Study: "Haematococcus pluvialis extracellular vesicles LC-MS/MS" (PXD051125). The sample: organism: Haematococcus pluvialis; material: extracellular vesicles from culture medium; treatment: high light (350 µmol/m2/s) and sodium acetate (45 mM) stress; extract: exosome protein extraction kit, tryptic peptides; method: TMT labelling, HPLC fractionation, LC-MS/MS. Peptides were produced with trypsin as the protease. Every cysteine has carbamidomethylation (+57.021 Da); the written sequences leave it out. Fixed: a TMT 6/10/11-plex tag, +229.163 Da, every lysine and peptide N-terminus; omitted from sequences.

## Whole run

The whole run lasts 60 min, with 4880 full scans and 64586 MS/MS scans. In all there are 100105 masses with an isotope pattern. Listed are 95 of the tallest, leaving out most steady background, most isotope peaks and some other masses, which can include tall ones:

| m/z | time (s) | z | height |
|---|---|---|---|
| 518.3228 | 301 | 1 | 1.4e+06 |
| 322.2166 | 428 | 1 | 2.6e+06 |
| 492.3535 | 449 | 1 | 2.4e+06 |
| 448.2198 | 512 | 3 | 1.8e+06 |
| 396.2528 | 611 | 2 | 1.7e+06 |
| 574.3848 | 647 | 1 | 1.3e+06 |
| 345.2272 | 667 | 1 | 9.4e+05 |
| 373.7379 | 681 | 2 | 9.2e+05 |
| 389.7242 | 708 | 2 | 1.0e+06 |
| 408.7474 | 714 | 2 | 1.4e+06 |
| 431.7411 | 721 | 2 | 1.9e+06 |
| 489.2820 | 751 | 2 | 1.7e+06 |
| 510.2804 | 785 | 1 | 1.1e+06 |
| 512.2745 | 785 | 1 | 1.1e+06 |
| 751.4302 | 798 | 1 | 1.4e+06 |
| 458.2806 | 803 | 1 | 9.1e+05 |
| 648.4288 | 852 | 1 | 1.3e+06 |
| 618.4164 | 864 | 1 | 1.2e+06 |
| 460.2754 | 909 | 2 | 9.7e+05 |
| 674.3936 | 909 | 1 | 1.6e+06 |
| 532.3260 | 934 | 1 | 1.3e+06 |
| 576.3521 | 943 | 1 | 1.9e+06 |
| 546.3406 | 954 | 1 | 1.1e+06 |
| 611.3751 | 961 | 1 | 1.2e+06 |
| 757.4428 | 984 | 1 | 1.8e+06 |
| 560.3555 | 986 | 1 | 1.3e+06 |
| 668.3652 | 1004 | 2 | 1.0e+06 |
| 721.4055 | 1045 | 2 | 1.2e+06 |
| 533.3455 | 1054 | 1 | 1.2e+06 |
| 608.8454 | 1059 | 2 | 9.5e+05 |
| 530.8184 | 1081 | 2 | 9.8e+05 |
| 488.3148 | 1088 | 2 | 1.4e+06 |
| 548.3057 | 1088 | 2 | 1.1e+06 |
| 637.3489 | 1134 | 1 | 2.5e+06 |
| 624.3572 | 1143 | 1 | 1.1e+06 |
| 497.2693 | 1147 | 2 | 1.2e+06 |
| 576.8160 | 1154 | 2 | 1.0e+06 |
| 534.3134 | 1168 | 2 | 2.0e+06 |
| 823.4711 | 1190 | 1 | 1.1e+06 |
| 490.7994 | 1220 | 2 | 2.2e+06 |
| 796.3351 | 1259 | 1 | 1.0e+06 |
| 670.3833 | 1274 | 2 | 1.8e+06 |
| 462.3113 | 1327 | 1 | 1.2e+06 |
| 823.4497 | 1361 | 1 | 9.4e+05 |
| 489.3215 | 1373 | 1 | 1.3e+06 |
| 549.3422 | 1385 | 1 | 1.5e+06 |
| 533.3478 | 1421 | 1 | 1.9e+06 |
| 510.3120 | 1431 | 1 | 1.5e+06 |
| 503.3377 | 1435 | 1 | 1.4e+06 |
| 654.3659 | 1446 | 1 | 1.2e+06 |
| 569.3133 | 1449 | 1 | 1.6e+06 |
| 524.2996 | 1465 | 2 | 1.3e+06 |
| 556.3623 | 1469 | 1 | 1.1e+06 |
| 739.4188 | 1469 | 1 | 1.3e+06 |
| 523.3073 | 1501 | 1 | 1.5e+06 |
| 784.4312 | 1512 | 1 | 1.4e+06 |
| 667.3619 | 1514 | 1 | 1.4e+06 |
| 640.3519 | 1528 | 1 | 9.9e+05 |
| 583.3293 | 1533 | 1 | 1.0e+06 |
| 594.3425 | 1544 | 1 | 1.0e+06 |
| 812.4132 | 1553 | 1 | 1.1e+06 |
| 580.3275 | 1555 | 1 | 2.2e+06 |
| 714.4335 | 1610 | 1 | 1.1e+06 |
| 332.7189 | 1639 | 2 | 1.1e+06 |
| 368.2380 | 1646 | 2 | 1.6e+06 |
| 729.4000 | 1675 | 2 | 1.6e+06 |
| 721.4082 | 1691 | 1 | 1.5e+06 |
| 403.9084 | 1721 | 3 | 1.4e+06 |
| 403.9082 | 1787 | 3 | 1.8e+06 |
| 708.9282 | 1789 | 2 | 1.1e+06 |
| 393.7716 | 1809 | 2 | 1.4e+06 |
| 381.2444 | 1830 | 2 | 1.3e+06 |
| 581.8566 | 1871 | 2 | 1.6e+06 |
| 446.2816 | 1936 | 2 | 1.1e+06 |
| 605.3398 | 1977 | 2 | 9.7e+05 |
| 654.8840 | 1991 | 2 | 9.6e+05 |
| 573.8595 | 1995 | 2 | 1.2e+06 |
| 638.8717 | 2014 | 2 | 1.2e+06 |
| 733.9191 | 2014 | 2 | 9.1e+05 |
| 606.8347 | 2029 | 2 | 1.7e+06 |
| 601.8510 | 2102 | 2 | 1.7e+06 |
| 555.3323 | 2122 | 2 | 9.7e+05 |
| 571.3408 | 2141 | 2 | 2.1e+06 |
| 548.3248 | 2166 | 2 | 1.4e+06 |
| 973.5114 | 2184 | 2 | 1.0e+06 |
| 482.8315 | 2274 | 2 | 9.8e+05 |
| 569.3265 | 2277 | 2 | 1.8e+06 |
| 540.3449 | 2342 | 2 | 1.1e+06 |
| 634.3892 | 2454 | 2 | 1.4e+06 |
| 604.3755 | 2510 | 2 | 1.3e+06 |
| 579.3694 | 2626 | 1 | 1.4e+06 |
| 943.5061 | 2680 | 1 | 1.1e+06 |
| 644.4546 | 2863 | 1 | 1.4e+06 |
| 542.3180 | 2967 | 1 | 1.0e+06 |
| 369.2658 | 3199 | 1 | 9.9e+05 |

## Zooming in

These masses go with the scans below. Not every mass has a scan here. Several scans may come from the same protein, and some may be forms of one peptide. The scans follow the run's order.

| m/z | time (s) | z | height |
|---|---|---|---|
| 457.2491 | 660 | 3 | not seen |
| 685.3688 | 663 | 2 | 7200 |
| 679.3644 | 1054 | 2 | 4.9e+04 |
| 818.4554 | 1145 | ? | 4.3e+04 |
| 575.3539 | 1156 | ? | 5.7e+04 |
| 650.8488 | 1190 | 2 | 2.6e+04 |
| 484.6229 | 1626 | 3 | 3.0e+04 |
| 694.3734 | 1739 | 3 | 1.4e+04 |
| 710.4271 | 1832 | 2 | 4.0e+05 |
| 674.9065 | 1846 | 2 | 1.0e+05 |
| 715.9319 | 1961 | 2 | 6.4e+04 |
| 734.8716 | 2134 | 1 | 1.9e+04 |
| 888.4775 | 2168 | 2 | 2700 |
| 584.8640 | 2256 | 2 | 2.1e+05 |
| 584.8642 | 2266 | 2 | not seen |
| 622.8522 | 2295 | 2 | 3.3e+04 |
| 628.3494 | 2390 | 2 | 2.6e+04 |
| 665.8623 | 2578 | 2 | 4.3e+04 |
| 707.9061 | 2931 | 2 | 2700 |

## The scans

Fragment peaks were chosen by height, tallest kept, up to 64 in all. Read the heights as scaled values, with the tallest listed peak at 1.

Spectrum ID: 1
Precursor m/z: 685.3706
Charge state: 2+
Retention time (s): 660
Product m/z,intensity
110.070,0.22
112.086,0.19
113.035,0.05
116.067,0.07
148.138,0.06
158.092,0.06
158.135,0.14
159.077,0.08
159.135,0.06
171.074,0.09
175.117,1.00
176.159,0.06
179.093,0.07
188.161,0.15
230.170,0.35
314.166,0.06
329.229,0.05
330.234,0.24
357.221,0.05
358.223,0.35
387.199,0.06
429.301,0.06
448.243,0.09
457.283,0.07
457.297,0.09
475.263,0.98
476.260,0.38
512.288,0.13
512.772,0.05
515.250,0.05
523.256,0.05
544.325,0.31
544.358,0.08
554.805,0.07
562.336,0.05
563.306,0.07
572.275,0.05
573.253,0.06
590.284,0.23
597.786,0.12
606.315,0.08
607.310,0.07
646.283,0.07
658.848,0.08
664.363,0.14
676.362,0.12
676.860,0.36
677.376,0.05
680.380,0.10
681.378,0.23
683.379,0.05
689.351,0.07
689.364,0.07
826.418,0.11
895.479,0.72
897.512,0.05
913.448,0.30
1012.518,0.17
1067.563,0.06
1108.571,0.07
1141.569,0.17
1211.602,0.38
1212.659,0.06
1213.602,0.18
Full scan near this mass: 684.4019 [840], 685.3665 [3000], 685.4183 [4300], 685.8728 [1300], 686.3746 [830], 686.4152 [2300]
Matches:
1) QVSHVDATGAR [99%]
Source protein: STAS domain-containing protein (HaLaN_25355, A0A6A0A514, Haematococcus lacustris)
Fragment assignments:
y1 +R: 175.117
y5: 475.263
y6 +D: 590.284
y7 +V: 689.364
y8 +H: 826.418
y9 +S: 913.448
y10 +V: 1012.518
b1 +Q: 358.223
b2 +V: 457.297
b3 +S: 544.325
b4 +H: 681.378
b6 +VD: 895.479
b6^2: 448.243
b8 +AT: 1067.563
y1-17: 158.092
y4-17: 387.199
y6-18: 572.275
y6-17: 573.253
b4-17: 664.363
a1: 330.234
a2: 429.301
precursor-18^2: 676.362
precursor-17^2: 676.860
int(TG): 159.077
Imm-H: 110.070
Imm-R-17: 112.086
intact tag: 230.170

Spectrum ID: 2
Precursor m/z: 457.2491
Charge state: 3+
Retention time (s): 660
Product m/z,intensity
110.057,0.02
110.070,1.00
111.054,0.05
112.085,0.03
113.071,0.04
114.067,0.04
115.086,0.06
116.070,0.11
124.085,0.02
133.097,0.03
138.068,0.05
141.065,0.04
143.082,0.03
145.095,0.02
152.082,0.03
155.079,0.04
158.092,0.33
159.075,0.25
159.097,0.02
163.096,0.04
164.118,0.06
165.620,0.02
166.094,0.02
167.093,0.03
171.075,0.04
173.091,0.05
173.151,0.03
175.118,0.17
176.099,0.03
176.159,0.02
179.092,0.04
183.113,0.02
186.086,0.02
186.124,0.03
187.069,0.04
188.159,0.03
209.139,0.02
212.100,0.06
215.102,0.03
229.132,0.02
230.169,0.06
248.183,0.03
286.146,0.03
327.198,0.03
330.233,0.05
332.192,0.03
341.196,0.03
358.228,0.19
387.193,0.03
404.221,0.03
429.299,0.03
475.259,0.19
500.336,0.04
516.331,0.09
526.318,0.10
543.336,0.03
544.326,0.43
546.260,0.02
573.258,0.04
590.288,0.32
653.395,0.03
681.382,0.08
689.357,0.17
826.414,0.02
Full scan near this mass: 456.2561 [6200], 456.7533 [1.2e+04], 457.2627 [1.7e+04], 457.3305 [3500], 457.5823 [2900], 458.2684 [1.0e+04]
Same neutral mass as scan 1, at another charge and at about the same time. The peaks in common include that scan's b1, b3, b4, y1, y5, y6, y7 and y8.
Matches:
1) QVSHVDATGAR [99%]
Source protein: STAS domain-containing protein (HaLaN_25355, A0A6A0A514, Haematococcus lacustris)
Fragment assignments:
y1 +R: 175.118
y4 +TGA: 404.221
y5 +A: 475.259
y6 +D: 590.288
y7 +V: 689.357
y8 +H: 826.414
b1 +Q: 358.228
b3 +VS: 544.326
b4 +H: 681.382
b4^2: 341.196
y1-17: 158.092
y2-17: 229.132
y3-17: 286.146
y4-17: 387.193
y6-17: 573.258
b3-18: 526.318
b4-18^2: 332.192
a1: 330.233
a2: 429.299
a3: 516.331
a4: 653.395
int(TG-18): 141.065
int(AT-28): 145.095
int(AT-18): 155.079
int(TG): 159.075
int(AT): 173.091
int(DA): 187.069
int(VD): 215.102
Imm-H: 110.070
Imm-R-17: 112.085
intact tag: 230.169
y1-17 M+1: 159.097

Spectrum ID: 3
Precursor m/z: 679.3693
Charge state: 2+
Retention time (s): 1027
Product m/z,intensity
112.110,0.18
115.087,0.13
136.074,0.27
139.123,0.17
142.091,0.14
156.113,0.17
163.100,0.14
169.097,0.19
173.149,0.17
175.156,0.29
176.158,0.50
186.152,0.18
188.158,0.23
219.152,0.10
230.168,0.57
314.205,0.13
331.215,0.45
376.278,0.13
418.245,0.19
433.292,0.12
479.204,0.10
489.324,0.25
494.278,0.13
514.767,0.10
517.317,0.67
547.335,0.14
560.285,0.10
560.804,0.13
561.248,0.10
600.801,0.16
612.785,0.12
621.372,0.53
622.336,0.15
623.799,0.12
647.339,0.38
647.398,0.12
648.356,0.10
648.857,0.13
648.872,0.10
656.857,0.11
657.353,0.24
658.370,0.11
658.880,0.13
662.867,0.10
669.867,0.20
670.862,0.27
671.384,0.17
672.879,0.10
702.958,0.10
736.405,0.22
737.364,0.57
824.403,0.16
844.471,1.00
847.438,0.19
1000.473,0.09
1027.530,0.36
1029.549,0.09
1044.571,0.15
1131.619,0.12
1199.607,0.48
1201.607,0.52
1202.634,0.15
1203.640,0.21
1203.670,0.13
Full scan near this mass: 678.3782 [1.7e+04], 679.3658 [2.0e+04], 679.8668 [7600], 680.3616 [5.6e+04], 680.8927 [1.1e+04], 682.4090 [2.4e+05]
Matches:
1) TYQDSTGK [99%]
Source protein: glycerophosphodiester phosphodiesterase (HaLaN_11504, A0A699ZI21, Haematococcus lacustris)
Fragment assignments:
y1 +K: 376.278
y2 +G: 433.292
y4 +ST: 621.372
y5 +D: 736.405
y7 +YQ: 1027.530
b1 +T: 331.215
b2 +Y: 494.278
b3 +Q: 622.336
b4 +D: 737.364
b5 +S: 824.403
y3-17: 517.317
y6-17: 847.438
precursor-17^2: 670.862
Imm-Y: 136.074
intact tag: 230.168

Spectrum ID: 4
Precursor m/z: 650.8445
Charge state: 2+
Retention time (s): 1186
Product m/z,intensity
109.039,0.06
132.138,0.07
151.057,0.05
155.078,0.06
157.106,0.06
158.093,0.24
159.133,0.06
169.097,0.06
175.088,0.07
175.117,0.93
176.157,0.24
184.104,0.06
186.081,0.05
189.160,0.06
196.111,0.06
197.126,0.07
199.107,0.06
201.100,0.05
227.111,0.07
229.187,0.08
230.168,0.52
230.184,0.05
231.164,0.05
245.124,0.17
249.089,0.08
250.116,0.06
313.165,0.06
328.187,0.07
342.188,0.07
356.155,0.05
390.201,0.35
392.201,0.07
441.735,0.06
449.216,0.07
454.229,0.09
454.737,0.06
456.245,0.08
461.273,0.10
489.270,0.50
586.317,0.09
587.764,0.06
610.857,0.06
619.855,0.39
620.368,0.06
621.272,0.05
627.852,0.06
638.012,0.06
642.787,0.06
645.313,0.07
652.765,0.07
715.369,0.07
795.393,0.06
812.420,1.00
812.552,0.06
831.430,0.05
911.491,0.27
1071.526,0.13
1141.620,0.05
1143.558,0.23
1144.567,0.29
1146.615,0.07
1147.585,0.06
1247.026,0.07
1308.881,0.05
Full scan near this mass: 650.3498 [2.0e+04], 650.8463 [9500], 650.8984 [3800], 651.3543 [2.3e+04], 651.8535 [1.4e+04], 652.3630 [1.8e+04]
Matches:
1) CVPPEVQSR [98%]
Source protein: 1-deoxy-D-xylulose-5-phosphate reductoisomerase (H2DQ70, Haematococcus lacustris)
Fragment assignments:
y1 +R: 175.117
y6: 715.369
y8^2 +VP: 456.245
b1 +C: 390.201
b2 +V: 489.270
b3 +P: 586.317
b5 +PE: 812.420
b6 +V: 911.491
y1-17: 158.093
y2-17: 245.124
y7-17: 795.393
a2: 461.273
int(VP): 197.126
int(PEVQ): 454.229
intact tag: 230.168

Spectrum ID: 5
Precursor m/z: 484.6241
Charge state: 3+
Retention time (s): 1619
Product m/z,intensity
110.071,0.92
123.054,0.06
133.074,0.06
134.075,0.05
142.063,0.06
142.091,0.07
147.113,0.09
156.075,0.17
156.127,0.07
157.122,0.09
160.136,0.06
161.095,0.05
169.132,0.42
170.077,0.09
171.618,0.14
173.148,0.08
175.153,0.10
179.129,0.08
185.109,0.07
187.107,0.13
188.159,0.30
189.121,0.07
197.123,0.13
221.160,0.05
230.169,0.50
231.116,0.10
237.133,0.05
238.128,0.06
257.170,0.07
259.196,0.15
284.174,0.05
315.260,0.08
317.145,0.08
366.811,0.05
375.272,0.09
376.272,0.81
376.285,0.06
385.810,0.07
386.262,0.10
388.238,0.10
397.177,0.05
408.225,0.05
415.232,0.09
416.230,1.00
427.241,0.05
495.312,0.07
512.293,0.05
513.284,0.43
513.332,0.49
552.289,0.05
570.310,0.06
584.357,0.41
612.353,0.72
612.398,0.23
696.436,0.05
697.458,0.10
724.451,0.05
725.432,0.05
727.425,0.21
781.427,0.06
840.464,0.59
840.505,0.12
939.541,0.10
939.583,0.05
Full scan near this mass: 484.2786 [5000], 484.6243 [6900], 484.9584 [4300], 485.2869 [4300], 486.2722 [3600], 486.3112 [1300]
Matches:
1) GEPVIDVHK [99%]
Source protein: Nuclear movement family protein (HaLaN_23232, A0A699ZRI5, Haematococcus lacustris)
Fragment assignments:
y1 +K: 376.272
y2 +H: 513.332
y2^2: 257.170
y3 +V: 612.398
y4 +D: 727.425
y5 +I: 840.505
y6 +V: 939.583
b2 +GE: 416.230
b3 +P: 513.284
b4 +V: 612.353
b5 +I: 725.432
b6 +D: 840.464
b7 +V: 939.541
a1: 259.196
a2: 388.238
a4: 584.357
int(VH): 237.133
Imm-H: 110.071
intact tag: 230.169

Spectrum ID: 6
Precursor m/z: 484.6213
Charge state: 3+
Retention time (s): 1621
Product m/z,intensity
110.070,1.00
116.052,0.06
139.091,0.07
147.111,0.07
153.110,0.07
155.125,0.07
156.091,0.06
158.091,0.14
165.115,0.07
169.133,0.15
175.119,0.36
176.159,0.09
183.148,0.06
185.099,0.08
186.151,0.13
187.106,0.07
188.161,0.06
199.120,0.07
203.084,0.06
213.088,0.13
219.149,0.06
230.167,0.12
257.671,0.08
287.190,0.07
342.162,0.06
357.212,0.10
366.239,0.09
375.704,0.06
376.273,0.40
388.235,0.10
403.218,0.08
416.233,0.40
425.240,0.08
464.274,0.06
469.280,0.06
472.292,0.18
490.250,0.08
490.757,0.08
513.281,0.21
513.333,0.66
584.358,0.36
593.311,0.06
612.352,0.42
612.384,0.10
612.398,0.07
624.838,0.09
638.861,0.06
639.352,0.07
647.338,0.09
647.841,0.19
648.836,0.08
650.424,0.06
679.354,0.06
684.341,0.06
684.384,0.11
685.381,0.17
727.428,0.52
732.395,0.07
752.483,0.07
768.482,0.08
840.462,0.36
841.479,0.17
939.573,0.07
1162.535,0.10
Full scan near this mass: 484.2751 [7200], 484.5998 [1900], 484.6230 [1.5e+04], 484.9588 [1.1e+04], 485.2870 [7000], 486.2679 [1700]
The same precursor as scan 5 and at about the same time. The peaks in common include scan 5's b3, b4, b6, y1, y2, y3, y4 and y6.
Matches:
1) GEPVIDVHK [99%]
Source protein: Nuclear movement family protein (HaLaN_23232, A0A699ZRI5, Haematococcus lacustris)
Fragment assignments:
y1 +K: 376.273
y2 +H: 513.333
y3 +V: 612.398
y4 +D: 727.428
y6 +VI: 939.573
b1 +G: 287.190
b2 +E: 416.233
b3 +P: 513.281
b4 +V: 612.352
b6 +ID: 840.462
a2: 388.235
a4: 584.358
int(PVID): 425.240
Imm-H: 110.070
intact tag: 230.167

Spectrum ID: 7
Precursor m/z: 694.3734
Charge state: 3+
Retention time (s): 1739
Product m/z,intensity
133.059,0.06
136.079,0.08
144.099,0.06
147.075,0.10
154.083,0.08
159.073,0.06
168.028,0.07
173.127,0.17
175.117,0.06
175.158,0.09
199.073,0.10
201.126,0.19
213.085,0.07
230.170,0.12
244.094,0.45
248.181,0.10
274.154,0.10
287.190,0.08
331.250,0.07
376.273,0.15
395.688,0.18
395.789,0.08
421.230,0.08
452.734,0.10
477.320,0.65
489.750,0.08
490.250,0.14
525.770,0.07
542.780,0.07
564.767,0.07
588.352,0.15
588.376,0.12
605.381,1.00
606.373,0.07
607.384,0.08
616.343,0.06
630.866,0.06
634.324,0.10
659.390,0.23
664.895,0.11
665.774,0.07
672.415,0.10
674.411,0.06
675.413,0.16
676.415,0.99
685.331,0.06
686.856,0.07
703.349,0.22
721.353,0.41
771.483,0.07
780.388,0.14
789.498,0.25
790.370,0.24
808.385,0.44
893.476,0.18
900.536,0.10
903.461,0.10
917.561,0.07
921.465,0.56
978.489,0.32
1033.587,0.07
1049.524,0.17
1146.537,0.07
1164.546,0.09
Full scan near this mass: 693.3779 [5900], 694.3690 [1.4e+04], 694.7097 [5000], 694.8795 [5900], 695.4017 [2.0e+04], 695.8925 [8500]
Matches:
1) TSESSSLGADQLAQTK [99%]
Source protein: Golgi SNAP receptor complex member 1-2 (HaLaN_18005, A0A699ZQZ5, Haematococcus lacustris)
Fragment assignments:
y1 +K: 376.273
y2 +T: 477.320
y3 +Q: 605.381
y4 +A: 676.415
y5 +L: 789.498
y6 +Q: 917.561
b4: 634.324
b5 +S: 721.353
b6 +S: 808.385
b7 +L: 921.465
b8 +G: 978.489
b9 +A: 1049.524
b10 +D: 1164.546
y3-17: 588.352
y4-17: 659.390
y5-18: 771.483
y6-17: 900.536
b6-18: 790.370
b7-18: 903.461
b10-18: 1146.537
a6: 780.388
a7: 893.476
intact tag: 230.170

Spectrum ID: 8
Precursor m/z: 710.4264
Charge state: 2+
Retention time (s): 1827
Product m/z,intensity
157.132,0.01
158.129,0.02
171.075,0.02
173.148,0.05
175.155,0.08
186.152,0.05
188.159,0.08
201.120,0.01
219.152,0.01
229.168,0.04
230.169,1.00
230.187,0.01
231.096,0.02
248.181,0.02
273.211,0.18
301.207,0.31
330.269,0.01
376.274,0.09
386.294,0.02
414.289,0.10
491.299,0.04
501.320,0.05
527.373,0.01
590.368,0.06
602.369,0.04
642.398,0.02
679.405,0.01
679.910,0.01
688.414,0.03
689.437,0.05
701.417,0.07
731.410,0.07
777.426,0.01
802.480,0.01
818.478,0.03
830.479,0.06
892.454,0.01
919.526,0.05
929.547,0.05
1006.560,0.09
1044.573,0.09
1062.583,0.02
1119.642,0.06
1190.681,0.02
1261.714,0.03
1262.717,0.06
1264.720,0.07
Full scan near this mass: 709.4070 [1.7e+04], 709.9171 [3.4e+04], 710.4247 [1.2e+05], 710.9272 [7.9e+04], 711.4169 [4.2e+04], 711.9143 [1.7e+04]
Matches:
1) AISTEVVDK [99%]
Source protein: transketolase (HaLaN_17110, A0A699ZBN7, Haematococcus lacustris)
Fragment assignments:
y1 +K: 376.274
y2 +D: 491.299
y3 +V: 590.368
y4 +V: 689.437
y5 +E: 818.478
y6 +T: 919.526
y7 +S: 1006.560
y8 +I: 1119.642
b1 +A: 301.207
b2 +I: 414.289
b3 +S: 501.320
b4 +T: 602.369
b5 +E: 731.410
b6 +V: 830.479
b7 +V: 929.547
b8 +D: 1044.573
a1: 273.211
a2: 386.294
a6: 802.480
precursor-18^2: 701.417
int(IS): 201.120
int(TE): 231.096
intact tag: 230.169

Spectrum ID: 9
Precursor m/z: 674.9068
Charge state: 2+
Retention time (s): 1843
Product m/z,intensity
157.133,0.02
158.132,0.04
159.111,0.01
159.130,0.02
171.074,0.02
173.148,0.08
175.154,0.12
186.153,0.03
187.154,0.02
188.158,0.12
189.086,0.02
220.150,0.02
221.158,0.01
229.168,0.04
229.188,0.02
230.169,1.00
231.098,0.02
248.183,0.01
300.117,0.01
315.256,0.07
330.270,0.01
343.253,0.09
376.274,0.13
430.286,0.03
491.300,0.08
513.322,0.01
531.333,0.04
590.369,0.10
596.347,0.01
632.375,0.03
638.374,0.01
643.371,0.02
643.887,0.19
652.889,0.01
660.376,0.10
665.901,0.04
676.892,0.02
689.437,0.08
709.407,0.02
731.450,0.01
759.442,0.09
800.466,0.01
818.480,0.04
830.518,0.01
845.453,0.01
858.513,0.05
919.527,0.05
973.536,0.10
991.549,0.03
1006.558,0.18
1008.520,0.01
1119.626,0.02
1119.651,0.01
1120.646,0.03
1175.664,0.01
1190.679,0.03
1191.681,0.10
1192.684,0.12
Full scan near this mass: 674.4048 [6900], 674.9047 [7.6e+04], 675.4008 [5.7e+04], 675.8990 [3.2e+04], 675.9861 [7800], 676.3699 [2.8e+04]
Against scan 8, the neutral mass is about 71.04 Da lighter. The peaks in common include that scan's y1, y2, y3, y4, y5, y6 and y7. Shifted by that mass: that scan's b2 to 343.253 (b1 here), b3 to 430.286 (b2 here), b4 to 531.333 (b3 here), b5 to 660.376 (b4 here), b6 to 759.442 (b5 here).
Matches:
1) ISTEVVDK [99%]
Source protein: transketolase (HaLaN_17110, A0A699ZBN7, Haematococcus lacustris)
Fragment assignments:
y1 +K: 376.274
y2 +D: 491.300
y3 +V: 590.369
y4 +V: 689.437
y5 +E: 818.480
y6 +T: 919.527
y7 +S: 1006.558
b1 +I: 343.253
b2 +S: 430.286
b3 +T: 531.333
b4 +E: 660.376
b5 +V: 759.442
b6 +V: 858.513
b7 +D: 973.536
y5-18: 800.466
b3-18: 513.322
a1: 315.256
a4: 632.375
a5: 731.450
a6: 830.518
precursor-18^2: 665.901
intact tag: 230.169

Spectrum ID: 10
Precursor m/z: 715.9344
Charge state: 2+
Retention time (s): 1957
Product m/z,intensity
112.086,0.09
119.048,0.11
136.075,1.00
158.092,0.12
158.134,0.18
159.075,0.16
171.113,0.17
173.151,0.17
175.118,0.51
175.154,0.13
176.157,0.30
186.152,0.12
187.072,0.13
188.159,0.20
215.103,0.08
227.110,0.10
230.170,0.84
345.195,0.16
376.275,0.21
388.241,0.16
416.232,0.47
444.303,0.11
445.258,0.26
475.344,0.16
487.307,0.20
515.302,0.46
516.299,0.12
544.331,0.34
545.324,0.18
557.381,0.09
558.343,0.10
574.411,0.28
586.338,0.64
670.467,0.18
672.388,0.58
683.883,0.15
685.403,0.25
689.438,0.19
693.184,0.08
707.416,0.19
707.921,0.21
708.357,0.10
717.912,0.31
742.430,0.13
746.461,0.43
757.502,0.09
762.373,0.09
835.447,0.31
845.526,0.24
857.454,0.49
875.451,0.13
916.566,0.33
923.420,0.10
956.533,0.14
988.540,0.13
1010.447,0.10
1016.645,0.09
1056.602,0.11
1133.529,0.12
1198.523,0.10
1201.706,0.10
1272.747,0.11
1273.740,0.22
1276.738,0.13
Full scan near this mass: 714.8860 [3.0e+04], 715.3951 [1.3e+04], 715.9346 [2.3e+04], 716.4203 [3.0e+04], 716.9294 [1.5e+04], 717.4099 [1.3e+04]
Matches:
1) DAVAVGN[+0.9840]VVK [99%]
Source protein: Golgi SNAP receptor complex member 1-2 (HaLaN_18005, A0A699ZQZ5, Haematococcus lacustris)
Fragment assignments:
y1 +K: 376.275
y2 +V: 475.344
y3 +V: 574.411
y4 +N[+0.9840]: 689.438
y5 +G: 746.461
y6 +V: 845.526
y7 +A: 916.566
b1 +D: 345.195
b2 +A: 416.232
b3 +V: 515.302
b4 +A: 586.338
b5 +V: 685.403
b6 +G: 742.430
b7 +N[+0.9840]: 857.454
y3-17: 557.381
a2: 388.241
a3: 487.307
a4: 558.343
precursor-17^2: 707.416
intact tag: 230.170
precursor-17^2 M+1: 707.921

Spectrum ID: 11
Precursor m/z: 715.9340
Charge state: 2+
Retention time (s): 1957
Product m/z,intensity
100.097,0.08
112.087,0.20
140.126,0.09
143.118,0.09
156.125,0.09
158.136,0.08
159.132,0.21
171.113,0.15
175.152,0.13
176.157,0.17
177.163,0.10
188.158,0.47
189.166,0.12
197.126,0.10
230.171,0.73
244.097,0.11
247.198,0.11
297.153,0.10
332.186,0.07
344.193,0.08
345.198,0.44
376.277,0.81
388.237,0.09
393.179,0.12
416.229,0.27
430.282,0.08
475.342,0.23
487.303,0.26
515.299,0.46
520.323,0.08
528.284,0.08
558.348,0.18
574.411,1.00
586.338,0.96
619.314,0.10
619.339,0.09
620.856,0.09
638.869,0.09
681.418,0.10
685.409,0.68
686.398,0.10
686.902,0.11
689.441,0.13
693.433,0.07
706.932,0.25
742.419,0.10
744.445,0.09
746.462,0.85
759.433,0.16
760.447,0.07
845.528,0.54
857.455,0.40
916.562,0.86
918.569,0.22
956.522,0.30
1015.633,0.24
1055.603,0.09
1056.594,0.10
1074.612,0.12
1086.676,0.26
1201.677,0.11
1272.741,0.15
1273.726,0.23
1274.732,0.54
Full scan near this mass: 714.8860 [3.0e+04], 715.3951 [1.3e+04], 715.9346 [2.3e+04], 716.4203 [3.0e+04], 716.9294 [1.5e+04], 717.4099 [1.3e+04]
Same precursor as scan 10 and at about the same time. Recurring here: scan 10's b7, y1, y2, y3, y4, y5, y6 and y7.
Matches:
1) DAVAVGN[+0.9840]VVK [99%]
Source protein: Golgi SNAP receptor complex member 1-2 (HaLaN_18005, A0A699ZQZ5, Haematococcus lacustris)
Fragment assignments:
y1 +K: 376.277
y2 +V: 475.342
y3 +V: 574.411
y4 +N[+0.9840]: 689.441
y5 +G: 746.462
y6 +V: 845.528
y7 +A: 916.562
y8 +V: 1015.633
y9 +A: 1086.676
b1 +D: 345.198
b2 +A: 416.229
b3 +V: 515.299
b4 +A: 586.338
b5 +V: 685.409
b6 +G: 742.419
b7 +N[+0.9840]: 857.455
b8 +V: 956.522
b9 +V: 1055.603
a2: 388.237
a3: 487.303
a4: 558.348
precursor-18^2: 706.932
int(AV-28): 143.118
int(AV): 171.113
intact tag: 230.171

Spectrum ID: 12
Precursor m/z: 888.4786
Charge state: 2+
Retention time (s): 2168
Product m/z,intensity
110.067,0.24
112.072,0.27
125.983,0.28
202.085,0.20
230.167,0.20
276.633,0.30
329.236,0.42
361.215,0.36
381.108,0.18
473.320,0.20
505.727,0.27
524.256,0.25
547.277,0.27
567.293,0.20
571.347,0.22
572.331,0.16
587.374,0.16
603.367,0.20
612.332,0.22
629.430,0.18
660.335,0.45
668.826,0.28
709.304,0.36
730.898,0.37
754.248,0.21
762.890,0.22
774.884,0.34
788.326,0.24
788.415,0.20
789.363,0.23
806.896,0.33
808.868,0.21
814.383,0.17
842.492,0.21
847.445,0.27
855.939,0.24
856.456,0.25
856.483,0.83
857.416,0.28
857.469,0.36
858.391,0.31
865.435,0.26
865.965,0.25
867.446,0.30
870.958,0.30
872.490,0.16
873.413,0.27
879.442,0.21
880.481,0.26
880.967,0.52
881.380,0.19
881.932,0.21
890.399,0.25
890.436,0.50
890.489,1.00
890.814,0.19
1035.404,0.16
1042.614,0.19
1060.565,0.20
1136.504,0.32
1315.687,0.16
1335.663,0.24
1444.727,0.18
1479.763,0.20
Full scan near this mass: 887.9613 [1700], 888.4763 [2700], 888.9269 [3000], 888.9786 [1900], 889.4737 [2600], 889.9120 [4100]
Matches:
1) MQLRNGHAAPTGHR isolated at M+1 [40%]
2) something unlisted [60%]
Source protein: 1-deoxy-D-xylulose-5-phosphate reductoisomerase (H2DQ70, Haematococcus lacustris), if the peptide is right
Fragment assignments:
y5: 567.293
b1 +M: 361.215
b5: 872.490

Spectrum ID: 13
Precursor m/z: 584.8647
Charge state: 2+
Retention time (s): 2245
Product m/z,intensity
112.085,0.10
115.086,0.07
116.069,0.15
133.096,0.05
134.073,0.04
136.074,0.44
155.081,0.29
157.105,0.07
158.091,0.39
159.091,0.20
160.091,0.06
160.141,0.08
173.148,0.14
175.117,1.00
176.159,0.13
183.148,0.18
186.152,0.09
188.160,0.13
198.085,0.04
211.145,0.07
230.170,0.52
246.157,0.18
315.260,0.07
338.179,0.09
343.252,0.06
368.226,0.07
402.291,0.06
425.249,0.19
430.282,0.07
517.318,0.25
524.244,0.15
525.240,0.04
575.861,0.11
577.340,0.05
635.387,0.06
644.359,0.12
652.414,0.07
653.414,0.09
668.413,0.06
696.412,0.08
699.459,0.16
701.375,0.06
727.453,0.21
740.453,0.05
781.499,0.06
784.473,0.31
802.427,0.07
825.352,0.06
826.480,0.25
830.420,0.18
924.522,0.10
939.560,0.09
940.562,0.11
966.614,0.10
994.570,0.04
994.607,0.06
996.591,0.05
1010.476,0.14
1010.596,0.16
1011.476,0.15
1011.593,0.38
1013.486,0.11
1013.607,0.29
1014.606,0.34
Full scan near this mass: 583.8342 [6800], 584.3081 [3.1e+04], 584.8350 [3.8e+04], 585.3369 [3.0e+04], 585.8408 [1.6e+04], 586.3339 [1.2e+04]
Matches:
1) LSSPLGPLR [45%]
2) LSSPIGPLR [45%]
The I/L forms fit the peaks equally well.
Source protein: Uncharacterized protein (HaLaN_18390, A0A699ZEJ4, Haematococcus lacustris)
Fragment assignments for the leading candidate:
y1 +R: 175.117
y6: 652.414
y8 +SS: 826.480
b1 +L: 343.252
b2 +S: 430.282
b3 +S: 517.318
b5 +PL: 727.453
b6 +G: 784.473
b8 +PL: 994.607
y1-17: 158.091
y3-17: 368.226
y4-17: 425.249
y6-17: 635.387
a1: 315.260
a2: 402.291
a5: 699.459
a8: 966.614
precursor-18^2: 575.861
Imm-R-17: 112.085
intact tag: 230.170

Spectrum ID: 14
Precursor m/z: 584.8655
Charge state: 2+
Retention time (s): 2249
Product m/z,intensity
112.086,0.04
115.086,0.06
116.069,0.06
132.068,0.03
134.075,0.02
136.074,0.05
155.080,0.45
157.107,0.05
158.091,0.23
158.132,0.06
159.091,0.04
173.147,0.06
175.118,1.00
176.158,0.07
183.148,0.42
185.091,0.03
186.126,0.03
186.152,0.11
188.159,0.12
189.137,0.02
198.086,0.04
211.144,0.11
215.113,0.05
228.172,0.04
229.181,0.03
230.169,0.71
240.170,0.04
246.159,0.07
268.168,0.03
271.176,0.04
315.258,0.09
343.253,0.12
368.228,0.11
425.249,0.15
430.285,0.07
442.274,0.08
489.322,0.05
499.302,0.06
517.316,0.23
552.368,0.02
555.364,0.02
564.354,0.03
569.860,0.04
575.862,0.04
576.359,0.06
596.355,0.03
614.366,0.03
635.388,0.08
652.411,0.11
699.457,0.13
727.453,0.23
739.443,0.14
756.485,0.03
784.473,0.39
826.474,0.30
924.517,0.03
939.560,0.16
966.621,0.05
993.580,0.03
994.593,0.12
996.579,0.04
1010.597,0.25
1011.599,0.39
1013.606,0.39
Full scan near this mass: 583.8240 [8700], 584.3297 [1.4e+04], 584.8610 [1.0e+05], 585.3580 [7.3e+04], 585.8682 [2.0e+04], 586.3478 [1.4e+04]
Matches:
1) LSSPLGPLR [50%]
2) LSSPIGPLR [50%]
The I/L forms fit the peaks equally well.
Source protein: Uncharacterized protein (HaLaN_18390, A0A699ZEJ4, Haematococcus lacustris)
Fragment assignments for the leading candidate:
y1 +R: 175.118
y4 +GPL: 442.274
y5 +L: 555.364
y6 +P: 652.411
y7 +S: 739.443
y8 +S: 826.474
b1 +L: 343.253
b2 +S: 430.285
b3 +S: 517.316
b4 +P: 614.366
b5 +L: 727.453
b6 +G: 784.473
y1-18: 157.107
y1-17: 158.091
y2-17: 271.176
y3-17: 368.228
y4-17: 425.249
y6-17: 635.388
b3-18: 499.302
b4-18: 596.355
a1: 315.258
a3: 489.322
a5: 699.457
precursor-18^2: 575.862
int(GP): 155.080
int(PL-28): 183.148
int(SP): 185.091
int(PL): 211.144
Imm-R-17: 112.086
intact tag: 230.169

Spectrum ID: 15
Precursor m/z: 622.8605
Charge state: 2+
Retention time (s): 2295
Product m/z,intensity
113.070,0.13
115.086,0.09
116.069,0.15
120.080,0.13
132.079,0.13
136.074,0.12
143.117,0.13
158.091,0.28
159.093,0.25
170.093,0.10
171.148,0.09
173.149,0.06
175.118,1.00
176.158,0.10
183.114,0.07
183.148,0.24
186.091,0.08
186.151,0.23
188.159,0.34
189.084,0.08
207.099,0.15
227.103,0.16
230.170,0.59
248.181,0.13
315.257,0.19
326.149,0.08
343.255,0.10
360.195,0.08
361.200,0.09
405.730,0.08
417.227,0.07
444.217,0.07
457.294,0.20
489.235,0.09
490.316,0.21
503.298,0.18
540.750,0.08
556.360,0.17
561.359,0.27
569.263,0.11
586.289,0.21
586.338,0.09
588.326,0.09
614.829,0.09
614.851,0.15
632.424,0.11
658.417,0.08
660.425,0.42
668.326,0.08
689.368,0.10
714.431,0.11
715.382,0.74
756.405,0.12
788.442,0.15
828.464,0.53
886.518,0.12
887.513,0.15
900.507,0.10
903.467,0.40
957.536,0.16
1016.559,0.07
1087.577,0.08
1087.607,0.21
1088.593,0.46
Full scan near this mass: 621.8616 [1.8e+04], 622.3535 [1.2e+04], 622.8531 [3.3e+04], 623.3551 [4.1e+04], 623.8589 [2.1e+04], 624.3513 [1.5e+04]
Matches:
1) QVVTGWGLR [90%]
Source protein: Alanine-glyoxylate transaminase/(R)-3-amino-2-methylpropionate-pyruvate transaminase (HaLaN_21172, A0A699ZXT5, Haematococcus lacustris)
Fragment assignments:
y1 +R: 175.118
y5: 588.326
y6 +T: 689.368
y7 +V: 788.442
y8 +V: 887.513
b2 +QV: 457.294
b3 +V: 556.360
b5 +TG: 714.431
b6 +W: 900.507
b7 +G: 957.536
y1-17: 158.091
Imm-W: 159.093
intact tag: 230.170

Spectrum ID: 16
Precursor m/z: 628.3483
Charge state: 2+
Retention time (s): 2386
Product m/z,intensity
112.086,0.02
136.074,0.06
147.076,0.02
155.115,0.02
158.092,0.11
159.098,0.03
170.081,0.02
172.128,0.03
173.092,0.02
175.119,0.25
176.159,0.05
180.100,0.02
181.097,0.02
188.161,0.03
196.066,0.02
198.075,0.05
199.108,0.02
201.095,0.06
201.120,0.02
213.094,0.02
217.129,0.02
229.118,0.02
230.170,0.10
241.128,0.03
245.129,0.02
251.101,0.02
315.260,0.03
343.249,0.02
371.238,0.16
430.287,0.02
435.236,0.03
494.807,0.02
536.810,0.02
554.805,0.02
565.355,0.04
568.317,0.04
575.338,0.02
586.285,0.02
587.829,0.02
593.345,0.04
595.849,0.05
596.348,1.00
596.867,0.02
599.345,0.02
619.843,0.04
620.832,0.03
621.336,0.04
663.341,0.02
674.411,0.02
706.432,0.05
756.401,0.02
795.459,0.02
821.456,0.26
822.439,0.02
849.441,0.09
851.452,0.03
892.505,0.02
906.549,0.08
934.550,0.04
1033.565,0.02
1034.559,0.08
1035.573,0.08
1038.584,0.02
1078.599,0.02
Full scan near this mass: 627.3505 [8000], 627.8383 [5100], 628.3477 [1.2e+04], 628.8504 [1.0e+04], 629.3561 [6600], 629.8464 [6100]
Matches:
1) ISYLDIM[+15.9949]R [99%]
Source protein: 1-deoxy-D-xylulose-5-phosphate reductoisomerase (H2DQ70, Haematococcus lacustris)
Fragment assignments:
y1 +R: 175.119
y3 +IM[+15.9949]: 435.236
y5 +LD: 663.341
b1 +I: 343.249
b2 +S: 430.287
b3 +Y: 593.345
b4 +L: 706.432
b5 +D: 821.456
b6 +I: 934.550
y1-17: 158.092
y3-64: 371.238
y5-64: 599.345
y7-64: 849.441
b3-18: 575.338
a1: 315.260
a3: 565.355
a6: 906.549
precursor-64^2: 596.348
precursor-17^2: 619.843
Imm-R-17: 112.086
Imm-Y: 136.074
intact tag: 230.170

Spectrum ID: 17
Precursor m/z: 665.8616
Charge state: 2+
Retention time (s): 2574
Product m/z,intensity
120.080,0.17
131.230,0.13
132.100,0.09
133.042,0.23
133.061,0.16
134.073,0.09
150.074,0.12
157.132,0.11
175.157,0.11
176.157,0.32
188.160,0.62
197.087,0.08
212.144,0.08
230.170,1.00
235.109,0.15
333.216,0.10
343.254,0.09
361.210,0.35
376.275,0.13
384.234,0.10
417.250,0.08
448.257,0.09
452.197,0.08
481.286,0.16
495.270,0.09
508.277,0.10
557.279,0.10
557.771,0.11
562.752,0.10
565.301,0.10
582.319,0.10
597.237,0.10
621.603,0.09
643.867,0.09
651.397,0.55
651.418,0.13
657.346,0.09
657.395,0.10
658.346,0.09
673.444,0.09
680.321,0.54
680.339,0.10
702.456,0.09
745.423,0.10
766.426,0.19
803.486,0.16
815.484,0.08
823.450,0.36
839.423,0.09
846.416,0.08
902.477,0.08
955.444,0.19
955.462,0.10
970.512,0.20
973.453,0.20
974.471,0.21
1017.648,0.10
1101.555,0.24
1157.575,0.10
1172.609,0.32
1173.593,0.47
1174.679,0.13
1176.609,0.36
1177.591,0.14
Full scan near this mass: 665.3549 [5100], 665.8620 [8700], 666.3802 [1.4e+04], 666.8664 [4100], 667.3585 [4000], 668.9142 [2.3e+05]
Matches:
1) MFGDFQK [98%]
Source protein: transketolase (HaLaN_17110, A0A699ZBN7, Haematococcus lacustris)
Fragment assignments:
y1 +K: 376.275
y3 +FQ: 651.397
y4 +D: 766.426
y5 +G: 823.450
y6 +F: 970.512
b1 +M: 361.210
b2 +F: 508.277
b3 +G: 565.301
b4 +D: 680.321
b6 +FQ: 955.462
a1: 333.216
precursor-17^2: 657.346
Imm-F: 120.080
intact tag: 230.170

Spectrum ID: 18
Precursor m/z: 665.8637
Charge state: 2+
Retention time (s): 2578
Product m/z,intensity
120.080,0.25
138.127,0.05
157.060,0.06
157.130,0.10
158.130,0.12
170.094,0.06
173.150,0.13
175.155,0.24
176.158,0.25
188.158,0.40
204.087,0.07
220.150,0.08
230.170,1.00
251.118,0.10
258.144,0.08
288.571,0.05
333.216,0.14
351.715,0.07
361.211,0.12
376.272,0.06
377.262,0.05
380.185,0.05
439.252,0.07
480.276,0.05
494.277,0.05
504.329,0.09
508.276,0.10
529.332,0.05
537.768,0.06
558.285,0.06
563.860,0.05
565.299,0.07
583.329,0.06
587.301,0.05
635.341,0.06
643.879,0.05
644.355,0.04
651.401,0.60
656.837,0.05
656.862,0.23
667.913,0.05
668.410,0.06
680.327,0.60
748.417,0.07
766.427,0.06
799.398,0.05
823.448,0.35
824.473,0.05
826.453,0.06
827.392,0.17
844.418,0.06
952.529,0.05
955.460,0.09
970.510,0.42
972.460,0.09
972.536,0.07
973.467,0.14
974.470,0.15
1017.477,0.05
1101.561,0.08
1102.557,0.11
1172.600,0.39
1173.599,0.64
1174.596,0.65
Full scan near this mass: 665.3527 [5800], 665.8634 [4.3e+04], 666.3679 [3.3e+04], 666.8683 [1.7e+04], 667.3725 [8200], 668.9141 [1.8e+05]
Same precursor as scan 17 and at about the same time. The peaks in common include scan 17's b3, b4, b6, y1, y3, y4, y5 and y6.
Matches:
1) MFGDFQK [99%]
Source protein: transketolase (HaLaN_17110, A0A699ZBN7, Haematococcus lacustris)
Fragment assignments:
y1 +K: 376.272
y2 +Q: 504.329
y3 +F: 651.401
y4 +D: 766.427
y5 +G: 823.448
y6 +F: 970.510
b1 +M: 361.211
b2 +F: 508.276
b3 +G: 565.299
b4 +D: 680.327
b5 +F: 827.392
b6 +Q: 955.460
y4-18: 748.417
a1: 333.216
a2: 480.276
a5: 799.398
precursor-18^2: 656.862
Imm-F: 120.080
intact tag: 230.170

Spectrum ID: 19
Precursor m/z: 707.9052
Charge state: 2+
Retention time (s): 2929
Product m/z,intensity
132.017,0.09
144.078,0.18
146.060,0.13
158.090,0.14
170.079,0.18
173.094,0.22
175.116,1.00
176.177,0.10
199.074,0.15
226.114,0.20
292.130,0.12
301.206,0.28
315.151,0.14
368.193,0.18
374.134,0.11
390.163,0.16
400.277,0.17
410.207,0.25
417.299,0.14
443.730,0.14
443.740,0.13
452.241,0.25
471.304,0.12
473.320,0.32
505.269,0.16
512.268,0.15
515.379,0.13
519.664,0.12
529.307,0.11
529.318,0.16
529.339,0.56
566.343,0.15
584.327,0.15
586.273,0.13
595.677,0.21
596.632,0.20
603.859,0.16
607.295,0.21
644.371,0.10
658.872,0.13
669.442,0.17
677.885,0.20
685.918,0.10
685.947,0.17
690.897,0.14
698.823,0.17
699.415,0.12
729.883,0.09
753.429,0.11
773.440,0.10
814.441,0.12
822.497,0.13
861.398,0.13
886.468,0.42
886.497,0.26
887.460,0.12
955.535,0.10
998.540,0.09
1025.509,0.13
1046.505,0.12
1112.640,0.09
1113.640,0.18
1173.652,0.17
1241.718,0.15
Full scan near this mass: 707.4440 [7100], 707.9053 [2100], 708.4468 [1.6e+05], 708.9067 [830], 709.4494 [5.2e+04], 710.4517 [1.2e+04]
Matches:
1) AVELEDLLQR [99%]
Source protein: Golgi SNAP receptor complex member 1-2 (HaLaN_18005, A0A699ZQZ5, Haematococcus lacustris)
Fragment assignments:
y1 +R: 175.116
y4 +LLQ: 529.339
y5 +D: 644.371
y7 +LE: 886.497
b1 +A: 301.206
b2 +V: 400.277
b3 +E: 529.318
b6 +LED: 886.468
b8 +LL: 1112.640
y1-17: 158.090
b5-18: 753.429

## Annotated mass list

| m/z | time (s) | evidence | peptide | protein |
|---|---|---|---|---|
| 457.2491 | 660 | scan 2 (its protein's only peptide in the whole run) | QVSHVDATGAR | STAS domain-containing protein (A0A6A0A514) (rests on one peptide) |
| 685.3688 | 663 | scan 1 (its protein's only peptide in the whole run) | QVSHVDATGAR | STAS domain-containing protein (A0A6A0A514) (rests on one peptide) |
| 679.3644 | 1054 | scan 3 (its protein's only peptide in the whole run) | TYQDSTGK | glycerophosphodiester phosphodiesterase (A0A699ZI21) (rests on one peptide) |
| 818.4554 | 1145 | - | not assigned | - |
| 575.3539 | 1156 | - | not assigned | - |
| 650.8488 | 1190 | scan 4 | CVPPEVQSR | 1-deoxy-D-xylulose-5-phosphate reductoisomerase (H2DQ70) |
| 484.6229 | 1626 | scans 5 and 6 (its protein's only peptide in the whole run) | GEPVIDVHK | Nuclear movement family protein (A0A699ZRI5) (rests on one peptide) |
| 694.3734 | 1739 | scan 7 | TSESSSLGADQLAQTK | Golgi SNAP receptor complex member 1-2 (A0A699ZQZ5) |
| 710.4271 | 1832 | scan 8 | AISTEVVDK | transketolase (A0A699ZBN7) |
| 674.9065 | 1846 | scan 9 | ISTEVVDK | transketolase (A0A699ZBN7) |
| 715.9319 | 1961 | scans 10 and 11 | DAVAVGN[+0.9840]VVK | Golgi SNAP receptor complex member 1-2 (A0A699ZQZ5) |
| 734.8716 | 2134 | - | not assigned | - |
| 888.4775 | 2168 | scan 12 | MQLRNGHAAPTGHR isolated at M+1 (only a guess) | 1-deoxy-D-xylulose-5-phosphate reductoisomerase (H2DQ70), if the peptide is right |
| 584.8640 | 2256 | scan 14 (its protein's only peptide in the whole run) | LSSPLGPLR (I or L uncertain) | Uncharacterized protein (A0A699ZEJ4) (rests on one peptide) |
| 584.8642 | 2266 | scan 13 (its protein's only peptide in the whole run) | LSSPLGPLR (I or L uncertain) | Uncharacterized protein (A0A699ZEJ4) (rests on one peptide) |
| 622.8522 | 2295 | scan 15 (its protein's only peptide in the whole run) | QVVTGWGLR | Alanine-glyoxylate transaminase/(R)-3-amino-2-methylpropionate-pyruvate transaminase (A0A699ZXT5) (rests on one peptide) |
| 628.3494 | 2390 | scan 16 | ISYLDIM[+15.9949]R | 1-deoxy-D-xylulose-5-phosphate reductoisomerase (H2DQ70) |
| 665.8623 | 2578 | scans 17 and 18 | MFGDFQK | transketolase (A0A699ZBN7) |
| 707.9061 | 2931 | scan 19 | AVELEDLLQR | Golgi SNAP receptor complex member 1-2 (A0A699ZQZ5) |

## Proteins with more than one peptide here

- Scans 4 and 16: 2 peptides of 1-deoxy-D-xylulose-5-phosphate reductoisomerase (H2DQ70, Haematococcus lacustris). These scans cover residues 37-45 and 391-398 of its 450 residues. Scan 12 may belong here too.
- Scans 7, 10, 11 and 19: 3 peptides of Golgi SNAP receptor complex member 1-2 (HaLaN_18005, A0A699ZQZ5, Haematococcus lacustris). These scans cover residues 71-96 and 442-451 of its 470 residues.
- Scans 8, 9, 17 and 18: 3 peptides of transketolase (HaLaN_17110, A0A699ZBN7, Haematococcus lacustris). These scans cover residues 45-53 and 439-445 of its 765 residues.